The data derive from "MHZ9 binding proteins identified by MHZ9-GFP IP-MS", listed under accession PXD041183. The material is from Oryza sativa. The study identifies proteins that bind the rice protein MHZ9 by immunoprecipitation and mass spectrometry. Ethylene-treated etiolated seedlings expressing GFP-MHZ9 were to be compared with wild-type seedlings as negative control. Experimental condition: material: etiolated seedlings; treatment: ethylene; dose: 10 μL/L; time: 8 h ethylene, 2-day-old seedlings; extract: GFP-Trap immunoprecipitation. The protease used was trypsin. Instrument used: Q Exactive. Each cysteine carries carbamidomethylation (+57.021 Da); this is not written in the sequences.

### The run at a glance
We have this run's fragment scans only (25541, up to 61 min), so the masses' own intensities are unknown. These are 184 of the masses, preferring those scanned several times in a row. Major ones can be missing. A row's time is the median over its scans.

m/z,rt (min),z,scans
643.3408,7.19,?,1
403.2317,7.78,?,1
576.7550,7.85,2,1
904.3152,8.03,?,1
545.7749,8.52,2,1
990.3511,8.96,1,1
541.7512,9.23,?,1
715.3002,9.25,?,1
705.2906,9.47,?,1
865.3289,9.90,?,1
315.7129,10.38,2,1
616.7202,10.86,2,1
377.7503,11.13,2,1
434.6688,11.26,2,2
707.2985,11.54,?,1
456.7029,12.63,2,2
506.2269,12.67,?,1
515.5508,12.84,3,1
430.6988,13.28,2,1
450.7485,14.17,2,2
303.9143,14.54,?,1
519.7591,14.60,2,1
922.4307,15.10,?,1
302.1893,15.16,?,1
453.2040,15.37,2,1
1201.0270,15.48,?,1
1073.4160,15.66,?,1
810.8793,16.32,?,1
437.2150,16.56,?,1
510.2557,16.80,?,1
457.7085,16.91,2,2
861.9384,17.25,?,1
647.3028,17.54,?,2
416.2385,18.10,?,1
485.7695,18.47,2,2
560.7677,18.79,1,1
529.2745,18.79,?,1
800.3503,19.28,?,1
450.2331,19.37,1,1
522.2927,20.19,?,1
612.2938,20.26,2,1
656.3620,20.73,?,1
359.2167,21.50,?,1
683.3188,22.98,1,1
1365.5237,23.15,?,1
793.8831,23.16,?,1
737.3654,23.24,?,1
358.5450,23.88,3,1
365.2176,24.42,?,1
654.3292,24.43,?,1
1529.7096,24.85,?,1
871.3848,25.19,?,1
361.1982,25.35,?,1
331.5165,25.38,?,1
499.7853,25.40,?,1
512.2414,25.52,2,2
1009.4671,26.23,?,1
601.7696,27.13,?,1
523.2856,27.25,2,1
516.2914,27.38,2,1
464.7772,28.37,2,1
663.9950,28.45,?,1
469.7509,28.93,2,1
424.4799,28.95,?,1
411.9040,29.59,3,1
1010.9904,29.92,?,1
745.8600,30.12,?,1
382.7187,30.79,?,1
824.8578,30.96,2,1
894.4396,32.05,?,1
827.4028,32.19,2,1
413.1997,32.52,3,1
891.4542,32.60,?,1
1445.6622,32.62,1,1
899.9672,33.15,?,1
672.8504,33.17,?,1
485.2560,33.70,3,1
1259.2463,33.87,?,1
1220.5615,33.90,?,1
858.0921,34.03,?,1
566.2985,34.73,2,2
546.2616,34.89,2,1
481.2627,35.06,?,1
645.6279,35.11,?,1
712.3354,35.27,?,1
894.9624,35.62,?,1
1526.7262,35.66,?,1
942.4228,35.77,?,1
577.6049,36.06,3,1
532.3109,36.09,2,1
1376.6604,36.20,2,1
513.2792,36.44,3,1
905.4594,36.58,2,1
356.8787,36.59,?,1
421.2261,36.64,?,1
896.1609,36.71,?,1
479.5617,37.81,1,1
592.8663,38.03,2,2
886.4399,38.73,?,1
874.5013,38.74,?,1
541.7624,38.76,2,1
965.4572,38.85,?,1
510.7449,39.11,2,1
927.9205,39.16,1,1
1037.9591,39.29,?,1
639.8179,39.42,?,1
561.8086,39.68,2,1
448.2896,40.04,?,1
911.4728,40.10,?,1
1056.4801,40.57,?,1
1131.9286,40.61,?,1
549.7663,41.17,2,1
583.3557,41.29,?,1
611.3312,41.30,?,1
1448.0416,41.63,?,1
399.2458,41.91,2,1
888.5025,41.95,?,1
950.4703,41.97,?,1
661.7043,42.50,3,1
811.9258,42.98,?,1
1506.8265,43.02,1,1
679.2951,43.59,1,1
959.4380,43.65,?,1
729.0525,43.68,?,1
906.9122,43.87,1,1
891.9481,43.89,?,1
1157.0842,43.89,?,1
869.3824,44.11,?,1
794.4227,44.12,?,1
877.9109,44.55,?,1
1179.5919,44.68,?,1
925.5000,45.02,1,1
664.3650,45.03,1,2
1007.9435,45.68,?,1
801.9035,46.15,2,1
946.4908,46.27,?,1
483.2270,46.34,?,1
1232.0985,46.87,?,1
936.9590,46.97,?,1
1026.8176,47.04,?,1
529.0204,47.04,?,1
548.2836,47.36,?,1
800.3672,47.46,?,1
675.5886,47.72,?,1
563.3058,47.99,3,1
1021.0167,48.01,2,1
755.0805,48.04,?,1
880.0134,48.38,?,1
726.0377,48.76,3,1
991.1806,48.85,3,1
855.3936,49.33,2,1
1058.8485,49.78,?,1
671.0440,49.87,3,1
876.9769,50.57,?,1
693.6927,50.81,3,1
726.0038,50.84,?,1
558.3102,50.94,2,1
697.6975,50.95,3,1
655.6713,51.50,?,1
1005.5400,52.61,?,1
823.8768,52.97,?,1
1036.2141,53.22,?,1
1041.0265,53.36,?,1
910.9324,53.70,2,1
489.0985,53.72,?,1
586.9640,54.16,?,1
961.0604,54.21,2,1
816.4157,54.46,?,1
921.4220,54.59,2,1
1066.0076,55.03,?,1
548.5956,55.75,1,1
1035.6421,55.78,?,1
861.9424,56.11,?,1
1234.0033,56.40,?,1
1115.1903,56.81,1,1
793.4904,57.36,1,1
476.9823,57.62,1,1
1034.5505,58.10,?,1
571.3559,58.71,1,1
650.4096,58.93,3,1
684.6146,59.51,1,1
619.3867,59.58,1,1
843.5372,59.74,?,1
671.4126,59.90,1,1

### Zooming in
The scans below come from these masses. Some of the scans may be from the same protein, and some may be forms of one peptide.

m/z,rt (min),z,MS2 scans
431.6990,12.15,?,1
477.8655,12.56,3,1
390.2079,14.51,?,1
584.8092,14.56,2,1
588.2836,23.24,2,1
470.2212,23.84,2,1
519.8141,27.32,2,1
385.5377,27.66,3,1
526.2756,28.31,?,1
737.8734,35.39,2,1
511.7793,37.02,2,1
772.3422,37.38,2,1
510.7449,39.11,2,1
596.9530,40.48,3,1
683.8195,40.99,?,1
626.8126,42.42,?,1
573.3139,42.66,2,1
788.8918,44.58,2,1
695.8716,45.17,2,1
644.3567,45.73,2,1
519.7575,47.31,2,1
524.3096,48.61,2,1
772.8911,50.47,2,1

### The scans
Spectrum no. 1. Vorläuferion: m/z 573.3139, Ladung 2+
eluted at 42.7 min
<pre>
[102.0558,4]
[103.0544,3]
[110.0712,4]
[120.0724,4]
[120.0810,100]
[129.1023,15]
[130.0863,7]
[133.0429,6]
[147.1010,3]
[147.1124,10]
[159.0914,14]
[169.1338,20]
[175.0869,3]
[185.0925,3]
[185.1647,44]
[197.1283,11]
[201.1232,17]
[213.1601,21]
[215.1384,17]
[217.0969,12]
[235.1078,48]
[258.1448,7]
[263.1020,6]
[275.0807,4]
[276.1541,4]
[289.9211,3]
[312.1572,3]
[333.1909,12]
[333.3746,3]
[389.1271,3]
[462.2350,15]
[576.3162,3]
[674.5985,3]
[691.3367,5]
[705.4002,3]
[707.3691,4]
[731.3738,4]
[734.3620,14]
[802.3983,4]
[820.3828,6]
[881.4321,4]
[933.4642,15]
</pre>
Peptide matches:
* LVLEDGSVWK: 99%
Protein: Carbamoyl phosphate synthase small chain, chloroplastic (CARA, Q6YV23)
Peak annotations: y1+ +K (147.1124), y2+ +W (333.1909), y5+ +GSV (576.3162), y6+ +D (691.3367), y7+ +E (820.3828), y8+ +L (933.4642), b2+ +LV (213.1601), y1-H2O+ (129.1023), y1-NH3+ (130.0863), a2+ (185.1647), internal-EDGS (389.1271), imm(E) (102.0558), imm(W) (159.0914)

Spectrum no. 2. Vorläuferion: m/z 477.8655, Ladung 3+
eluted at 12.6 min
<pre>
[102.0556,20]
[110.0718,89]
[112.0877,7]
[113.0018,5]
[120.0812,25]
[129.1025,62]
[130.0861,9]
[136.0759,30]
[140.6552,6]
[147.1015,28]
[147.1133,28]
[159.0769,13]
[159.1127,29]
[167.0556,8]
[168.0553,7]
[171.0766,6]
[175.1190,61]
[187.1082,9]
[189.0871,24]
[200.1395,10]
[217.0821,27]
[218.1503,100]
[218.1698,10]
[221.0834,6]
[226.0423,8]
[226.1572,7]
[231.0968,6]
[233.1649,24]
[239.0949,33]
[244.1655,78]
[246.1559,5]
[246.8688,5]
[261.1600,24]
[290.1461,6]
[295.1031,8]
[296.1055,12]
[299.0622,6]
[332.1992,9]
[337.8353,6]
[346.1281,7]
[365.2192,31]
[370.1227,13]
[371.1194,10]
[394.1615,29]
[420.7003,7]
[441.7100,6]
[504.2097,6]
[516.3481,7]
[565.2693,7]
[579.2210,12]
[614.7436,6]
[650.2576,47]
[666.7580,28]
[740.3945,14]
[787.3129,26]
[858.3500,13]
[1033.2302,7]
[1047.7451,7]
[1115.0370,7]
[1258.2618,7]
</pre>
Peptide matches:
* VSEEEAHACEDR: 99%
Protein: Os03g0296400 protein (Os03g0296400, A0A8J8YMS4)
Peak annotations: y1+ +R (175.1190), y2+ +D (290.1461), y4+ +CE (579.2210), y5+ +A (650.2576), y6+ +H (787.3129), y6++ (394.1615), y7+ +A (858.3500), y11++ (666.7580), b2+ +VS (187.1082), a2+ (159.1127), imm(E) (102.0556), imm(H) (110.0718), imm(R-NH3) (112.0877)

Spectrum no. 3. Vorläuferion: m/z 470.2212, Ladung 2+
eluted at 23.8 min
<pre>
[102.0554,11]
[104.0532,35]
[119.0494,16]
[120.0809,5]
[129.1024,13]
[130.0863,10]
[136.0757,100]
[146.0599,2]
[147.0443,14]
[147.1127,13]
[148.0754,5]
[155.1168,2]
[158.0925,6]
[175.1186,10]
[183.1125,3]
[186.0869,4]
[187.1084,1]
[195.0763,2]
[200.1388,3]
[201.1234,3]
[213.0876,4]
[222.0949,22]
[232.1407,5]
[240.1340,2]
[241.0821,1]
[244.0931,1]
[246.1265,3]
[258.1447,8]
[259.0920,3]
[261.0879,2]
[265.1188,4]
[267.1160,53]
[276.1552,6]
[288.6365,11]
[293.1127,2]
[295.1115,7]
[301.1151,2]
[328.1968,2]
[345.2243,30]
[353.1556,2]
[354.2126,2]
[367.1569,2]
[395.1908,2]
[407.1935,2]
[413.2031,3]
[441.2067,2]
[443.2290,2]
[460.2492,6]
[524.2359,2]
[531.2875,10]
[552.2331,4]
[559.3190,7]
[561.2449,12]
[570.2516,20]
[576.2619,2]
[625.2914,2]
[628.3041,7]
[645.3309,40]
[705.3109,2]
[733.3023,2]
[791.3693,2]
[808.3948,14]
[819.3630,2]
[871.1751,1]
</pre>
Peptide matches:
* MYNADLGR: 99%
Protein: Asparagine synthetase [glutamine-hydrolyzing] 1 (Os03g0291500, Q10MX3)
Peak annotations: y1+ +R (175.1186), y2+ +G (232.1407), y3+ +L (345.2243), y4+ +D (460.2492), y5+ +A (531.2875), y6+ +N (645.3309), y7+ +Y (808.3948), b2+ +MY (295.1115), y1-NH3+ (158.0925), y3-NH3+ (328.1968), y4-NH3+ (443.2290), y6-NH3+ (628.3041), y7-NH3+ (791.3693), a2+ (267.1160), internal-NA (186.0869), internal-NAD (301.1151), imm(M) (104.0532), imm(Y) (136.0757)

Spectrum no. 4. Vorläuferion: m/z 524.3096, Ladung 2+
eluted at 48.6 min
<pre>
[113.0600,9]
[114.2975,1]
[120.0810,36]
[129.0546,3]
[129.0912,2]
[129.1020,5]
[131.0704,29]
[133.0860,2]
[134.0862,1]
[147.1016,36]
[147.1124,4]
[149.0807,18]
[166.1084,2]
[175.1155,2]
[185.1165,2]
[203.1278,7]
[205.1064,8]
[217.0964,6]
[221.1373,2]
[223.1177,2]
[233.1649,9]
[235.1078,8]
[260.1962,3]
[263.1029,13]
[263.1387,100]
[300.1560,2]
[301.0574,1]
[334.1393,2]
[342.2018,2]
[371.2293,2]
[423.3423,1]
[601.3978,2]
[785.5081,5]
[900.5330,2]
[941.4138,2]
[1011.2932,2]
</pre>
Peptide matches:
* FDALLVELK: 99%
Protein: ATP synthase subunit d, mitochondrial (Os08g0478200, Q7XXS0)
Peak annotations: y1+ +K (147.1124), y2+ +L (260.1962), y5+ +LVE (601.3978), y7+ +AL (785.5081), y8+ +D (900.5330), b2+ +FD (263.1029), b3+ +A (334.1393), y1-H2O+ (129.1020), y3-H2O+ (371.2293), a2+ (235.1078), internal-DAL (300.1560), internal-LVE (342.2018), imm(F) (120.0810)

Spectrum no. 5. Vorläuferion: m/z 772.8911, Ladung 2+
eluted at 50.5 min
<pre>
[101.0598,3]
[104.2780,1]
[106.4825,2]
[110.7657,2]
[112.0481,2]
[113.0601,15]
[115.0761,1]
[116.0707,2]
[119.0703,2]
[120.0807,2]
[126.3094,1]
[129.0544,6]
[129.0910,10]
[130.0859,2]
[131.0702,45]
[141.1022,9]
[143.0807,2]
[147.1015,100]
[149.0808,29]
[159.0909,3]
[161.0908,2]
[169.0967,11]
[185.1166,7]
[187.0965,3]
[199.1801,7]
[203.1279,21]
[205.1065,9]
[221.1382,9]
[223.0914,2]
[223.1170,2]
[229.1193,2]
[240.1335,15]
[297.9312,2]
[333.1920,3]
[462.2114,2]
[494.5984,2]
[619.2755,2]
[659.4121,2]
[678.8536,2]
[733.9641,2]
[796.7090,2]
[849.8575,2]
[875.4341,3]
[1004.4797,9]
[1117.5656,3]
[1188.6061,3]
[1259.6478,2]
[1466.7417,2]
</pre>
Peptide matches:
* STPAAIEWVEQWK: 90%
Protein: Asparagine synthetase [glutamine-hydrolyzing] 1 (Os03g0291500, Q10MX3)
Peak annotations: y2+ +WK (333.1920), y6+ (875.4341), y7+ +E (1004.4797), y8+ +I (1117.5656), y9+ +A (1188.6061), y10+ +A (1259.6478), y11++ +P (678.8536), y1-NH3+ (130.0859), a2+ (161.0908), imm(W) (159.0909)

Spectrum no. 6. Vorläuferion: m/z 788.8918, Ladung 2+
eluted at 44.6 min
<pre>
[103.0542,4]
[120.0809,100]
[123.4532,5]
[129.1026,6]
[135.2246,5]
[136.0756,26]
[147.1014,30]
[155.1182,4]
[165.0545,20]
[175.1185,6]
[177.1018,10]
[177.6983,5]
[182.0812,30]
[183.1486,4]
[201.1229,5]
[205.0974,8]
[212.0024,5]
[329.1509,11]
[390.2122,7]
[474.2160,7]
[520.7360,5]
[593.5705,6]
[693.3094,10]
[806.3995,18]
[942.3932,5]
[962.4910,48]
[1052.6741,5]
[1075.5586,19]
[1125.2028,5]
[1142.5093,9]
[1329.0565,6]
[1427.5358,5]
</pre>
Peptide matches:
* EDGSLIGVLSTDQSR: 90%
Protein: Carbamoyl phosphate synthase small chain, chloroplastic (CARA, Q6YV23)
Peak annotations: y1+ +R (175.1185), y3+ +QS (390.2122), y6+ +STD (693.3094), y7+ +L (806.3995), y9+ +GV (962.4910), y10+ +I (1075.5586)

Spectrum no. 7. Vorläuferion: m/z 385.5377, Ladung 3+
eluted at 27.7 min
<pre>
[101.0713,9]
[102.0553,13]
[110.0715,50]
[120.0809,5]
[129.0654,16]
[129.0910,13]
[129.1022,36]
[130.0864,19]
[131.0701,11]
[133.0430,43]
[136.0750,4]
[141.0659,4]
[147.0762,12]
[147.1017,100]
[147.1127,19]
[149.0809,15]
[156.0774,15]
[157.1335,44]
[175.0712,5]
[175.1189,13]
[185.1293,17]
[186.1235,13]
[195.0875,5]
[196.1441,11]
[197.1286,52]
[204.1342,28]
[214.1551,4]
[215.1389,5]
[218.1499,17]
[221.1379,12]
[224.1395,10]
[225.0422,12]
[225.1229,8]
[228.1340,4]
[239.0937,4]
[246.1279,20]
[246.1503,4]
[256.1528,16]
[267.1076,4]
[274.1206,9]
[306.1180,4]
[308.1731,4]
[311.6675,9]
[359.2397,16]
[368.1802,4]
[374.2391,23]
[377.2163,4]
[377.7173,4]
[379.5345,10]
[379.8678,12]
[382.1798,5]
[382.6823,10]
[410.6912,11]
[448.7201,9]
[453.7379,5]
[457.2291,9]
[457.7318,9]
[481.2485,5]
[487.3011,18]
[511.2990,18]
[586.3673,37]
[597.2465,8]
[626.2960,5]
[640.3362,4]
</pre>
Peptide matches:
* QLCLEHGIGK: 99%
Protein: Tubulin gamma-2 chain (TUBG2, O49068)
Peak annotations: y1+ +K (147.1127), y2+ +G (204.1342), y4+ +GI (374.2391), y5+ +H (511.2990), y5++ (256.1528), y6+ +E (640.3362), y7++ +L (377.2163), y8++ +C (457.2291), y1-H2O+ (129.1022), y1-NH3+ (130.0864), y2-H2O+ (186.1235), y6-H2O++ (311.6675), y8-NH3++ (448.7201), b2-H2O+ (224.1395), b2-NH3+ (225.1229), b5-H2O+ (626.2960), b6-H2O++ (382.1798), b7-H2O++ (410.6912), a1+ (101.0713), a2+ (214.1551), parent-H2O+++ (379.5345), internal-GIG (228.1340), internal-HGI (308.1731), imm(E) (102.0553), imm(H) (110.0715), imm(C(cam)) (133.0430), parent-H2O+++ isotope (379.8678), y8++ isotope (457.7318)

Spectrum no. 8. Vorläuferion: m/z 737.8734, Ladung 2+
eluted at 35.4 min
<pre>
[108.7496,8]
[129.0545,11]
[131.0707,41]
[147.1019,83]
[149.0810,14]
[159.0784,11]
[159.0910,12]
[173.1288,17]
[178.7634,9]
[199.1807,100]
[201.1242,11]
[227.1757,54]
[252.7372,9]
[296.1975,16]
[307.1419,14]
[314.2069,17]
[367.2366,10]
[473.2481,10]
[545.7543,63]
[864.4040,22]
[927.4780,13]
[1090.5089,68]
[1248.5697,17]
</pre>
Peptide matches:
* LISAPEGIQCVCK: 90%
Protein: Uridine kinase (Os09g0505800, Q0J0L4)
Peak annotations: y2+ +CK (307.1419), y7+ (864.4040), y9+ +PE (1090.5089), y9++ (545.7543), y11+ +SA (1248.5697), b2+ +LI (227.1757), b3+ +S (314.2069), b3-H2O+ (296.1975), b4-H2O+ (367.2366), a2+ (199.1807), internal-IS-CO (173.1288), internal-IS (201.1242)

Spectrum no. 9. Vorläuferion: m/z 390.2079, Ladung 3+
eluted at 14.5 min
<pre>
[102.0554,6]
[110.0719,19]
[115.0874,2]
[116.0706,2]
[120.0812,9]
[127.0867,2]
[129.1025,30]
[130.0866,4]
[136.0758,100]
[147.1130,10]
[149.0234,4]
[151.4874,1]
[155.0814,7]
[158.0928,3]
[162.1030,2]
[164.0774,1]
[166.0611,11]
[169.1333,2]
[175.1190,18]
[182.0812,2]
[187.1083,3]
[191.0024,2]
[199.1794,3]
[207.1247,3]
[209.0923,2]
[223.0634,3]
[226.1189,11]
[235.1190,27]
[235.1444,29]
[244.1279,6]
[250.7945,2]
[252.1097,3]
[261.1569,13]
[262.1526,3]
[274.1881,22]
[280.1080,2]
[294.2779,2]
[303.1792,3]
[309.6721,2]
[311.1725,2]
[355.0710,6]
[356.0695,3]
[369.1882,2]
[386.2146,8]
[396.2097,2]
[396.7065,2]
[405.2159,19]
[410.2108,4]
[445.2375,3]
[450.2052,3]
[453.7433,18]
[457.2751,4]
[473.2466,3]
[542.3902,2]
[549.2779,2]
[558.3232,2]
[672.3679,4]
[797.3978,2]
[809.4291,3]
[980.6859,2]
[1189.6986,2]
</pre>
Peptide matches:
* VYPHNTPVNK: 99%
Protein: Asparagine synthetase [glutamine-hydrolyzing] 1 (Os03g0291500, Q10MX3)
Peak annotations: y1+ +K (147.1130), y2+ +N (261.1569), y4+ +PV (457.2751), y5+ +T (558.3232), y6+ +N (672.3679), y7+ +H (809.4291), y7++ (405.2159), y8++ +P (453.7433), y1-H2O+ (129.1025), y1-NH3+ (130.0866), y2-NH3+ (244.1279), y7-H2O++ (396.2097), y7-NH3++ (396.7065), y8-NH3++ (445.2375), a2+ (235.1444), internal-PH-CO (207.1247), internal-PH (235.1190), internal-HN (252.1097), internal-PVN (311.1725), imm(H) (110.0719), imm(Y) (136.0758)

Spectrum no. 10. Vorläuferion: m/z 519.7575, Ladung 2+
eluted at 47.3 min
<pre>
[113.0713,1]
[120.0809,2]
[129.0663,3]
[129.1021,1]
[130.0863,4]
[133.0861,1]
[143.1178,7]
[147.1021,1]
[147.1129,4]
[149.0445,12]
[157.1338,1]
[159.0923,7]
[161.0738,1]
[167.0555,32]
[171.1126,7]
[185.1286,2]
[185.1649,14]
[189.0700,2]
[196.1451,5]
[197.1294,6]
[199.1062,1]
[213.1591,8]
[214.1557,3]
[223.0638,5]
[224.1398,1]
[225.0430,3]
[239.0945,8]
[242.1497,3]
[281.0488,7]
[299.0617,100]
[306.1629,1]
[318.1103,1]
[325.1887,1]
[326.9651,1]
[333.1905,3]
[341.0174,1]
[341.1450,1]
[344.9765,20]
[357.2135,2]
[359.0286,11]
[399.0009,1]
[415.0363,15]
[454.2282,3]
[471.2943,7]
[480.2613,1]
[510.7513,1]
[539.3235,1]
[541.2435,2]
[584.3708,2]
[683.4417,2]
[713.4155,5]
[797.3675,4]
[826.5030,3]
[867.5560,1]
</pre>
Peptide matches:
* QIGMEFWK: 50%
Protein: Tubulin gamma-2 chain (TUBG2, O49068), if the peptide is right
Peak annotations: y1+ +K (147.1129), y2+ +W (333.1905), y3+ +F (480.2613), y6+ +GME (797.3675), b2+ +QI (242.1497), y1-H2O+ (129.1021), y1-NH3+ (130.0863), b2-H2O+ (224.1398), b5-H2O+ (541.2435), a2+ (214.1557), parent-H2O++ (510.7513), imm(F) (120.0809), imm(W) (159.0923)

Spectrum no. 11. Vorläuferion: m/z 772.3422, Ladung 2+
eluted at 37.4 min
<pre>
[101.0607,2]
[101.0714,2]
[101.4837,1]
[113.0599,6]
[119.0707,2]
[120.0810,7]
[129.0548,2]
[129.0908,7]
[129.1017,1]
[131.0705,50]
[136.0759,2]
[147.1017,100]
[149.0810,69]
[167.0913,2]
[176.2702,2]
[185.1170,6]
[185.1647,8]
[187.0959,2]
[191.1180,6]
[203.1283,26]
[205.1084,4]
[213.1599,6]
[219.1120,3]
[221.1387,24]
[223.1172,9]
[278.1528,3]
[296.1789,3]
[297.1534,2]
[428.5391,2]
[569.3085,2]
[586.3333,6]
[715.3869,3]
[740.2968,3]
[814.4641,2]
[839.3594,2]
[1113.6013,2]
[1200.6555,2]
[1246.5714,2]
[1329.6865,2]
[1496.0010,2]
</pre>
Peptide matches:
* AFTEQQVSDEMMK: 60%
Protein: Asparagine synthetase [glutamine-hydrolyzing] 1 (Os03g0291500, Q10MX3), if the peptide is right
Peak annotations: y2+ +MK (278.1528), y6+ (740.2968), y7+ +V (839.3594), b2+ +AF (219.1120), y1-H2O+ (129.1017), a2+ (191.1180), imm(Q) (101.0714), imm(F) (120.0810)

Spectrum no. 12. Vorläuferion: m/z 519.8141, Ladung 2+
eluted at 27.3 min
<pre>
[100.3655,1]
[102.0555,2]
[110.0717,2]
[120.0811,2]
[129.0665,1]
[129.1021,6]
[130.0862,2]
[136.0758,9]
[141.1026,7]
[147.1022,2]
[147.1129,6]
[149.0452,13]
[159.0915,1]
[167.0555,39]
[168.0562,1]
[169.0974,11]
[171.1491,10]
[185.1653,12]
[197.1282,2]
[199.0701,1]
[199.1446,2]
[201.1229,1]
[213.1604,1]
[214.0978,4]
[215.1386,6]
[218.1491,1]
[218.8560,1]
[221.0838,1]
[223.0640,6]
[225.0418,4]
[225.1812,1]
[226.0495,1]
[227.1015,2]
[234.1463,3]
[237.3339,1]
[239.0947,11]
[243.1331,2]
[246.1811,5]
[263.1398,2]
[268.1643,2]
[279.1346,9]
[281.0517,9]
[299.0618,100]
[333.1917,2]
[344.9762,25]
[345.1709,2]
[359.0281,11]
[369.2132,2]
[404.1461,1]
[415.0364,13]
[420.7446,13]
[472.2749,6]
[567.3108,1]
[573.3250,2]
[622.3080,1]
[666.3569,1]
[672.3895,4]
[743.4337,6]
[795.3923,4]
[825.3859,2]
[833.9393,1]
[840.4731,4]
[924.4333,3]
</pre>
Peptide matches:
* VVPAVTPEVK: 90%
Protein: Os03g0296400 protein (Os03g0296400, A0A8J8YMS4)
Peak annotations: y1+ +K (147.1129), y2+ +V (246.1811), y4+ +PE (472.2749), y5+ +T (573.3250), y6+ +V (672.3895), y7+ +A (743.4337), y8+ +P (840.4731), y8++ (420.7446), b2+ +VV (199.1446), y1-H2O+ (129.1021), y1-NH3+ (130.0862), a2+ (171.1491), imm(E) (102.0555)

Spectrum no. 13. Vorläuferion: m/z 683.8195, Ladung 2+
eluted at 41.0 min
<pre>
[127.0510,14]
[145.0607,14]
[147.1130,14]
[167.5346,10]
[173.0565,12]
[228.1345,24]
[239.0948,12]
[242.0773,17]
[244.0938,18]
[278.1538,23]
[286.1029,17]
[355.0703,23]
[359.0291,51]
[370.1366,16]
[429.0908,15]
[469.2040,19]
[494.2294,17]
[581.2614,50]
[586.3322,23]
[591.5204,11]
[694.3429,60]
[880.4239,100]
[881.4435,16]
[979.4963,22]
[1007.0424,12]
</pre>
Peptide matches:
* GSDGAVWISSEMK: 99%
Protein: Asparagine synthetase [glutamine-hydrolyzing] 1 (Os03g0291500, Q10MX3)
Peak annotations: y1+ +K (147.1130), y2+ +M (278.1538), y4+ +SE (494.2294), y5+ +S (581.2614), y6+ +I (694.3429), y7+ +W (880.4239), y8+ +V (979.4963), b2+ +GS (145.0607), b2-H2O+ (127.0510), b3-H2O+ (242.0773), b5-H2O+ (370.1366), b6-H2O+ (469.2040), internal-DG (173.0565), internal-GAV (228.1345), internal-DGA (244.0938)

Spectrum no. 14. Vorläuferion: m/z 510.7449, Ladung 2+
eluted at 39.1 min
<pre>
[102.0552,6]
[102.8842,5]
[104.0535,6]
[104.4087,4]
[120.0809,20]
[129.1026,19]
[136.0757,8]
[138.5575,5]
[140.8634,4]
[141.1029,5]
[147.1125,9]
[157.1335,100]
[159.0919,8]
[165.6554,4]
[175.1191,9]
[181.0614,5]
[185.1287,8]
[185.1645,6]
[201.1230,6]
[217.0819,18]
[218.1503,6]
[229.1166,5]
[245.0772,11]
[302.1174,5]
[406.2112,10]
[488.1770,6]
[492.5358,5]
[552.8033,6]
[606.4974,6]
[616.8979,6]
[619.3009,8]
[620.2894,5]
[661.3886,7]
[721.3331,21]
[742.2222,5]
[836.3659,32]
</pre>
Peptide matches:
* AIDWEGMAK: 98%
Protein: ATP synthase subunit d, mitochondrial (Os08g0478200, Q7XXS0)
Peak annotations: y1+ +K (147.1125), y2+ +A (218.1503), y4+ +GM (406.2112), y6+ +WE (721.3331), y7+ +D (836.3659), b2+ +AI (185.1287), y1-H2O+ (129.1026), y2-NH3+ (201.1230), a2+ (157.1335), internal-ID (229.1166), internal-DWEG (488.1770), imm(E) (102.0552), imm(M) (104.0535), imm(W) (159.0919)

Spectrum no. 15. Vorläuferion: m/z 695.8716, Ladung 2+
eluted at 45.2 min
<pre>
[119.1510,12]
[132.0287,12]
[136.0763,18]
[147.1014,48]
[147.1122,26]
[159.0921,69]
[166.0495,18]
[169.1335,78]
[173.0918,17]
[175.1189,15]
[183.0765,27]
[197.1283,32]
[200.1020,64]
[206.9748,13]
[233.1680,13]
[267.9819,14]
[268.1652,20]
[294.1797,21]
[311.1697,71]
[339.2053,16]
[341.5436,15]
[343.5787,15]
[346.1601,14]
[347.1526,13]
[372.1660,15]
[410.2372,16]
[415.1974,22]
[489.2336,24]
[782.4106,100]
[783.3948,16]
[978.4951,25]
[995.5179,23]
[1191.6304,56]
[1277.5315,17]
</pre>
Peptide matches:
* AQPVNVPIYDFK: 90%
Protein: Uridine kinase (Os09g0505800, Q0J0L4)
Peak annotations: y1+ +K (147.1122), y2+ +F (294.1797), y6+ (782.4106), y8+ +NV (995.5179), y10+ +PV (1191.6304), b2+ +AQ (200.1020), y8-NH3+ (978.4951), b2-NH3+ (183.0765), internal-PVN (311.1697), internal-PVNV (410.2372), internal-PIYD (489.2336), imm(Y) (136.0763)

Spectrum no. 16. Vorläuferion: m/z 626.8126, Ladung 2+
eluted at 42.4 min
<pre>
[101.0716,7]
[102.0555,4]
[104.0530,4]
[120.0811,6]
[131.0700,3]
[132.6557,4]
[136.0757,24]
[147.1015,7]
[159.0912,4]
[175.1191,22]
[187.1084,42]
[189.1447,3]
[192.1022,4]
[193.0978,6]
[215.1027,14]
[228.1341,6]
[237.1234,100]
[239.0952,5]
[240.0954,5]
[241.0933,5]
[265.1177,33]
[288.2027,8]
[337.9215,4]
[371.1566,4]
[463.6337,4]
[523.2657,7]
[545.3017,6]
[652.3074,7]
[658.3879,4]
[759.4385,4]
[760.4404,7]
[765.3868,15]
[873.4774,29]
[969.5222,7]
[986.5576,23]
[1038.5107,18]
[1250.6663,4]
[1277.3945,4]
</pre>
Peptide matches:
* DVSSVLEQYGR: 90%
Protein: Uridine kinase (Os09g0505800, Q0J0L4)
Peak annotations: y1+ +R (175.1191), y4+ +QYG (523.2657), y5+ +E (652.3074), y6+ +L (765.3868), y9+ +SSV (1038.5107), b2+ +DV (215.1027), b4-H2O+ (371.1566), a2+ (187.1084), imm(Q) (101.0716), imm(E) (102.0555), imm(Y) (136.0757)
Another precursor seems to contribute: TYLNTLQEIR (2+, m/z 625.84): b2+ (265.1177), y2+ (288.2027), y4+ (545.3017), y5+ (658.3879), y6+ (759.4385), y7+ (873.4774), y8+ (986.5576)

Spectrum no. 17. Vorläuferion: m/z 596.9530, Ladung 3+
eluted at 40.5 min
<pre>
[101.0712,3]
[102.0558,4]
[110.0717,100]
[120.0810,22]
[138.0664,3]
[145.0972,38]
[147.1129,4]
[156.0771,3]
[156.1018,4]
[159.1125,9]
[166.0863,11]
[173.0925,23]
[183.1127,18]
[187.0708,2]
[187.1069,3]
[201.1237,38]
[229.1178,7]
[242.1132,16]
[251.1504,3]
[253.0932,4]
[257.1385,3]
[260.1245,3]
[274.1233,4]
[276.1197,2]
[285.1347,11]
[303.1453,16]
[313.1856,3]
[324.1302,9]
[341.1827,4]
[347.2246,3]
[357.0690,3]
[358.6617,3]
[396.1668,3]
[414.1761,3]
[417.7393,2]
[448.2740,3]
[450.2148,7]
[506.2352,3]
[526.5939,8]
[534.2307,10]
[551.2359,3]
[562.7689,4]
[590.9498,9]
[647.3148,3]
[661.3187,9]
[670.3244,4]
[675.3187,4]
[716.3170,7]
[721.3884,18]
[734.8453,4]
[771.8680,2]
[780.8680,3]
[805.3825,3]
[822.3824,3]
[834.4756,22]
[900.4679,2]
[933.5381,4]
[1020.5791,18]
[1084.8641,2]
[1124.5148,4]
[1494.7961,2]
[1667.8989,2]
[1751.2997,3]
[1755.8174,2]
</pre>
Peptide matches:
* EVADHLGTIHHEFHF: 90%
Protein: Asparagine synthetase [glutamine-hydrolyzing] 1 (Os03g0291500, Q10MX3)
Peak annotations: y1+ +F (166.0863), y2+ +H (303.1453), y3+ +F (450.2148), y5+ +HE (716.3170), y5++ (358.6617), y9++ (562.7689), y13++ (780.8680), b2+ +EV (229.1178), b12++ (670.3244), y2-H2O+ (285.1347), y13-H2O++ (771.8680), b5-H2O+ (534.2307), b6-H2O+ (647.3148), b8-H2O+ (805.3825), b12-H2O++ (661.3187), b13-H2O++ (734.8453), a1+ (102.0558), a2+ (201.1237), parent-H2O+++ (590.9498), internal-AD (187.0708), internal-HL (251.1504), internal-DH (253.0932), internal-ADH (324.1302), internal-HEF-H2O (396.1668), internal-HEF (414.1761), internal-HHEF (551.2359), imm(H) (110.0717), imm(F) (120.0810)

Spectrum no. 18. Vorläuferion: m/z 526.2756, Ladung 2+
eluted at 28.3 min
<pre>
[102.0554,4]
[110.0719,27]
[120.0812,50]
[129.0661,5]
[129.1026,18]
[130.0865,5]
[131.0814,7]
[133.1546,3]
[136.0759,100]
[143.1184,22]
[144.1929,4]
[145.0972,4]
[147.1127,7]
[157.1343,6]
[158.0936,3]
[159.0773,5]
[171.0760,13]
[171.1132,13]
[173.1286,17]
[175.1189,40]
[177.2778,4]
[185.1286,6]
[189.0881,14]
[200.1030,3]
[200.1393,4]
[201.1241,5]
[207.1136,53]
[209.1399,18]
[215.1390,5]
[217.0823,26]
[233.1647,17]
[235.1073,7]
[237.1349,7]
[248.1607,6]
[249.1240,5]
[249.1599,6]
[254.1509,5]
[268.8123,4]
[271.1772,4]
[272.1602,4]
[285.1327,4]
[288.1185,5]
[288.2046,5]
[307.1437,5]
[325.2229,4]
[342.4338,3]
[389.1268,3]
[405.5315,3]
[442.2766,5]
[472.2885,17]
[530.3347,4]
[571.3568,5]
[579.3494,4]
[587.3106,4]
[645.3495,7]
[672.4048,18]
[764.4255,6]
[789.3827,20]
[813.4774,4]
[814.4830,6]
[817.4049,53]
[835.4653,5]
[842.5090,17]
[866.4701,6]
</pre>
Peptide matches:
* TDAANAFITK: 98%
Protein: Os03g0282900 protein (Os03g0282900, Q0DSX5)
Peak annotations: y1+ +K (147.1127), y2+ +T (248.1607), y5+ +AFI (579.3494), y7+ +AN (764.4255), y8+ +A (835.4653), b2+ +TD (217.0823), b3+ +A (288.1185), y1-H2O+ (129.1026), y1-NH3+ (130.0865), a2+ (189.0881), imm(F) (120.0812)

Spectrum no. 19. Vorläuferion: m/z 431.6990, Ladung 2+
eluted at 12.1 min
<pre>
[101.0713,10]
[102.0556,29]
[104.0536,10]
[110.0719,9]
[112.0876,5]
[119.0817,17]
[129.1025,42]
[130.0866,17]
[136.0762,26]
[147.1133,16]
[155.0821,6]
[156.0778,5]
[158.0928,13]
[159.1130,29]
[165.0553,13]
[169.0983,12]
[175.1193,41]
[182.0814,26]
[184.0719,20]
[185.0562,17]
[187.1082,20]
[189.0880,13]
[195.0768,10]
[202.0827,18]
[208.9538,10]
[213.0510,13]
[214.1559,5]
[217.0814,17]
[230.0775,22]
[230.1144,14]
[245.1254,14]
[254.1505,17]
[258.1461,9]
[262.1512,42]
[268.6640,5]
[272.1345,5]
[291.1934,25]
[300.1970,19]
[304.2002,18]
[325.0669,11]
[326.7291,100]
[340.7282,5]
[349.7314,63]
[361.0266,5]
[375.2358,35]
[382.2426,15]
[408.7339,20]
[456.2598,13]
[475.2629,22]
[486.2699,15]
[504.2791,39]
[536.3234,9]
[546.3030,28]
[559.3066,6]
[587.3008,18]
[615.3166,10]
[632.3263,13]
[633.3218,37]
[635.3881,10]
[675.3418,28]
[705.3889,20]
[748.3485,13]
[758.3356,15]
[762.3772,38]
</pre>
Peptide matches:
* NDEELSR: 99%
Protein: Probable histone H2AXa (Os03g0721900, Q8LLP5) (or a close relative)
Peak annotations: y1+ +R (175.1193), y2+ +S (262.1512), y3+ +L (375.2358), y4+ +E (504.2791), y5+ +E (633.3218), y6+ +D (748.3485), b2+ +ND (230.0775), y1-NH3+ (158.0928), y2-NH3+ (245.1254), y4-H2O+ (486.2699), y5-H2O+ (615.3166), b2-NH3+ (213.0510), a2+ (202.0827), imm(E) (102.0556), imm(R-NH3) (112.0876)

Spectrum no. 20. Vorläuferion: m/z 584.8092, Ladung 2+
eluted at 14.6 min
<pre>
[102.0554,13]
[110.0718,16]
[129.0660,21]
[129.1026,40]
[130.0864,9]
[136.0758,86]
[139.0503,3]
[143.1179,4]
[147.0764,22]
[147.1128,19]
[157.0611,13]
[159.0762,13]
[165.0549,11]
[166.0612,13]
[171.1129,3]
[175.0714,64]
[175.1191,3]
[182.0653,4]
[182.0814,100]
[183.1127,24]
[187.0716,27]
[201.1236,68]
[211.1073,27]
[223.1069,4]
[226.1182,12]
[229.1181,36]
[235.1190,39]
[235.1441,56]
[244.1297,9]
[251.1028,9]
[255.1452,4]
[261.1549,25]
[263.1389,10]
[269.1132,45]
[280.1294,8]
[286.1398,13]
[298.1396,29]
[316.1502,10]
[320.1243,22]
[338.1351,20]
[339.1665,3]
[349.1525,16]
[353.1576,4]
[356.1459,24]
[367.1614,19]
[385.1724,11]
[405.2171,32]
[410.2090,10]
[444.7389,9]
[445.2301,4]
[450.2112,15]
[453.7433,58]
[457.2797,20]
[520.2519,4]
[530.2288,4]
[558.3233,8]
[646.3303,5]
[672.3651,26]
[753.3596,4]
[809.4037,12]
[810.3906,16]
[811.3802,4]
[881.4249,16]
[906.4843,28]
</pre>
The same neutral mass as scan 9, in a different charge state and at about the same time. Recurring here: scan 9's y1+, y2+, y4+, y5+, y6+, y7++ and y8++.
Peptide matches:
* VYPHNTPVNK: 99%
Protein: Asparagine synthetase [glutamine-hydrolyzing] 1 (Os03g0291500, Q10MX3)
Peak annotations: y1+ +K (147.1128), y2+ +N (261.1549), y4+ +PV (457.2797), y5+ +T (558.3233), y6+ +N (672.3651), y7++ +H (405.2171), y8+ +P (906.4843), y8++ (453.7433), b2+ +VY (263.1389), b7+ (809.4037), y1-H2O+ (129.1026), y1-NH3+ (130.0864), y2-NH3+ (244.1297), y8-H2O++ (444.7389), y8-NH3++ (445.2301), a2+ (235.1441), internal-HNT (353.1576), internal-PHNT (450.2112), internal-PHNTPV (646.3303), imm(H) (110.0718), imm(Y) (136.0758)

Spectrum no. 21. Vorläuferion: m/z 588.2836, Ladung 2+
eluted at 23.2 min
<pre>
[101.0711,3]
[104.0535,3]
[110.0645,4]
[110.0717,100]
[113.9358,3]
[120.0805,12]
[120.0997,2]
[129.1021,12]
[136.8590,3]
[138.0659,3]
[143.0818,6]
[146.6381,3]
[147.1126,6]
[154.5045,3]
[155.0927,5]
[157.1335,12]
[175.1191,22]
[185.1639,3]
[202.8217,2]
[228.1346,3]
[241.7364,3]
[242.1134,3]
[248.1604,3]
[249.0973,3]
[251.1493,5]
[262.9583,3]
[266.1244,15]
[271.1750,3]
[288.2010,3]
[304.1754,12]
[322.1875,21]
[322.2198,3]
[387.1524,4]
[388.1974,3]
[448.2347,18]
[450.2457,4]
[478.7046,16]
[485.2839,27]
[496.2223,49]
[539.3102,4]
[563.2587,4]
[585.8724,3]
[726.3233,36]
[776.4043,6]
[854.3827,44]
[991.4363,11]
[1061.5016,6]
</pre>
Peptide matches:
* ALHQYDCLR: 99%
Protein: Asparagine synthetase [glutamine-hydrolyzing] 1 (Os03g0291500, Q10MX3)
Peak annotations: y1+ +R (175.1191), y2+ +L (288.2010), y3+ +C (448.2347), y4+ +D (563.2587), y5+ +Y (726.3233), y6+ +Q (854.3827), y7+ +H (991.4363), y7++ (496.2223), b3+ +ALH (322.1875), b4+ +Q (450.2457), y2-NH3+ (271.1750), b3-H2O+ (304.1754), a2+ (157.1335), internal-LH (251.1493), internal-HQ (266.1244), imm(Q) (101.0711), imm(H) (110.0717)

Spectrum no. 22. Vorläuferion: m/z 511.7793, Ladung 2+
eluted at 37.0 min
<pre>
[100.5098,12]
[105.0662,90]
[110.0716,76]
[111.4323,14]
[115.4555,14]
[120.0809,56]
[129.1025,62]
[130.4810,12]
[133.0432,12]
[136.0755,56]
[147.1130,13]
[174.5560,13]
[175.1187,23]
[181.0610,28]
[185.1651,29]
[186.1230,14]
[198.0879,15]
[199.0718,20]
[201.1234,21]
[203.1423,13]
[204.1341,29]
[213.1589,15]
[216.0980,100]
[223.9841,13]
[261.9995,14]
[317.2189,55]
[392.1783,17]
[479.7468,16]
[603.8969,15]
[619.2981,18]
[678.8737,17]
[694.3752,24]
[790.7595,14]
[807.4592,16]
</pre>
Peptide matches:
* SQLDYVLGK: 90%
Protein: Endoglucanase 10 (GLU2, Q84R49)
Peak annotations: y1+ +K (147.1130), y2+ +G (204.1341), y3+ +L (317.2189), y6+ +DYV (694.3752), y7+ +L (807.4592), b2+ +SQ (216.0980), y1-H2O+ (129.1025), y2-H2O+ (186.1230), b2-H2O+ (198.0879), b2-NH3+ (199.0718), internal-LDY (392.1783), imm(Y) (136.0755)

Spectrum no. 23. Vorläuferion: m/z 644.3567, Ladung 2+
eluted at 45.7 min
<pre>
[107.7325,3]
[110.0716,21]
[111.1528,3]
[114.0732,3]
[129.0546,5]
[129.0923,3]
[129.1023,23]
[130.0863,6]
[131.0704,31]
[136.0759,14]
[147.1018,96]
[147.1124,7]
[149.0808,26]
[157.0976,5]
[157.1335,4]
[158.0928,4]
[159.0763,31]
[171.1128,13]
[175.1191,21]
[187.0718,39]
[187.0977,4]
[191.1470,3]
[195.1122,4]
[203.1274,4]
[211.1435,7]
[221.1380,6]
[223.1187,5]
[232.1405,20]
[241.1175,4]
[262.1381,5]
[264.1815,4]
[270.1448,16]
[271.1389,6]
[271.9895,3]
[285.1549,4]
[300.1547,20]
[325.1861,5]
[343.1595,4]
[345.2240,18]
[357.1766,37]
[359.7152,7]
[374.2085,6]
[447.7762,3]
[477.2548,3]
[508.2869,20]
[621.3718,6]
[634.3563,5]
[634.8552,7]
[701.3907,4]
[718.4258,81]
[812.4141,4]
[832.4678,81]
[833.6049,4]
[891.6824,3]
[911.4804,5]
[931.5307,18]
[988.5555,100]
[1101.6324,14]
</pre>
Peptide matches:
* DAIGVNPLYIGR: 99%
Protein: Asparagine synthetase [glutamine-hydrolyzing] 1 (Os03g0291500, Q10MX3)
Peak annotations: y1+ +R (175.1191), y2+ +G (232.1405), y3+ +I (345.2240), y4+ +Y (508.2869), y5+ +L (621.3718), y6+ +P (718.4258), y6++ (359.7152), y7+ +N (832.4678), y8+ +V (931.5307), y9+ +G (988.5555), y10+ +I (1101.6324), b2+ +DA (187.0718), b3+ +I (300.1547), b4+ +G (357.1766), y1-NH3+ (158.0928), y6-NH3+ (701.3907), a2+ (159.0763), internal-GV-CO (129.1023), internal-GV (157.0976), internal-IG (171.1128), internal-PL (211.1435), internal-GVN (271.1389), internal-NPL (325.1861), internal-PLY (374.2085), imm(Y) (136.0759)

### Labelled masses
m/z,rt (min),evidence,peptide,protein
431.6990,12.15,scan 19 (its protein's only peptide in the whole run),NDEELSR,Os03g0721900 (or a close relative) (rests on one peptide)
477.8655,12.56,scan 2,VSEEEAHACEDR,Os03g0296400 protein (A0A8J8YMS4)
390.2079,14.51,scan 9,VYPHNTPVNK,Os03g0291500
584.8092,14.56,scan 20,VYPHNTPVNK,Os03g0291500
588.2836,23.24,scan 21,ALHQYDCLR,Os03g0291500
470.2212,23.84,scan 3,MYNADLGR,Os03g0291500
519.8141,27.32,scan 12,VVPAVTPEVK,Os03g0296400 protein (A0A8J8YMS4)
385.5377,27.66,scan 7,QLCLEHGIGK,TUBG2
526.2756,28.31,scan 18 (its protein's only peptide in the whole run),TDAANAFITK,Os03g0282900 protein (Q0DSX5) (rests on one peptide)
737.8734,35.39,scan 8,LISAPEGIQCVCK,Uridine kinase (Q0J0L4)
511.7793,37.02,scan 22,SQLDYVLGK,GLU2
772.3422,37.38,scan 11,AFTEQQVSDEMMK (uncertain),"Os03g0291500, if the peptide is right"
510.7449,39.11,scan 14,AIDWEGMAK,"ATP synthase subunit d, mitochondrial (Q7XXS0)"
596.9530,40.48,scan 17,EVADHLGTIHHEFHF,Os03g0291500
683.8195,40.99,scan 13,GSDGAVWISSEMK,Os03g0291500
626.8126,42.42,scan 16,DVSSVLEQYGR,Uridine kinase (Q0J0L4)
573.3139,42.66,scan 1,LVLEDGSVWK,CARA
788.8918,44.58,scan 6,EDGSLIGVLSTDQSR,CARA
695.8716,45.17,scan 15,AQPVNVPIYDFK,Uridine kinase (Q0J0L4)
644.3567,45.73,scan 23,DAIGVNPLYIGR,Os03g0291500
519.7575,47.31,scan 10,QIGMEFWK (uncertain),"TUBG2, if the peptide is right"
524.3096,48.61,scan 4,FDALLVELK,"ATP synthase subunit d, mitochondrial (Q7XXS0)"
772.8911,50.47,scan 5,STPAAIEWVEQWK,Os03g0291500

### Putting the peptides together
- Scans 1 and 6: 2 peptides of Carbamoyl phosphate synthase small chain, chloroplastic (CARA, Q6YV23). These scans cover residues 79-88 and 196-210 of its 446 residues.
- Scans 2 and 12: 2 peptides of Os03g0296400 protein (Os03g0296400, A0A8J8YMS4). These scans cover residues 90-101 and 176-185 of its 339 residues.
- Scans 3, 5, 9, 13, 17, 20, 21 and 23: 7 peptides of Asparagine synthetase [glutamine-hydrolyzing] 1 (Os03g0291500, Q10MX3). These scans cover residues 139-163, 281-295, 375-383, 417-424, 485-494 and 525-537 of its 604 residues. Scan 11 may belong here too.
- Scans 4 and 14: 2 peptides of ATP synthase subunit d, mitochondrial (Os08g0478200, Q7XXS0). These scans cover residues 19-27 and 104-112 of its 169 residues.
- Scans 8, 15 and 16: 3 peptides of Uridine kinase (Os09g0505800, Q0J0L4). These scans cover residues 150-161, 224-234 and 446-458 of its 496 residues.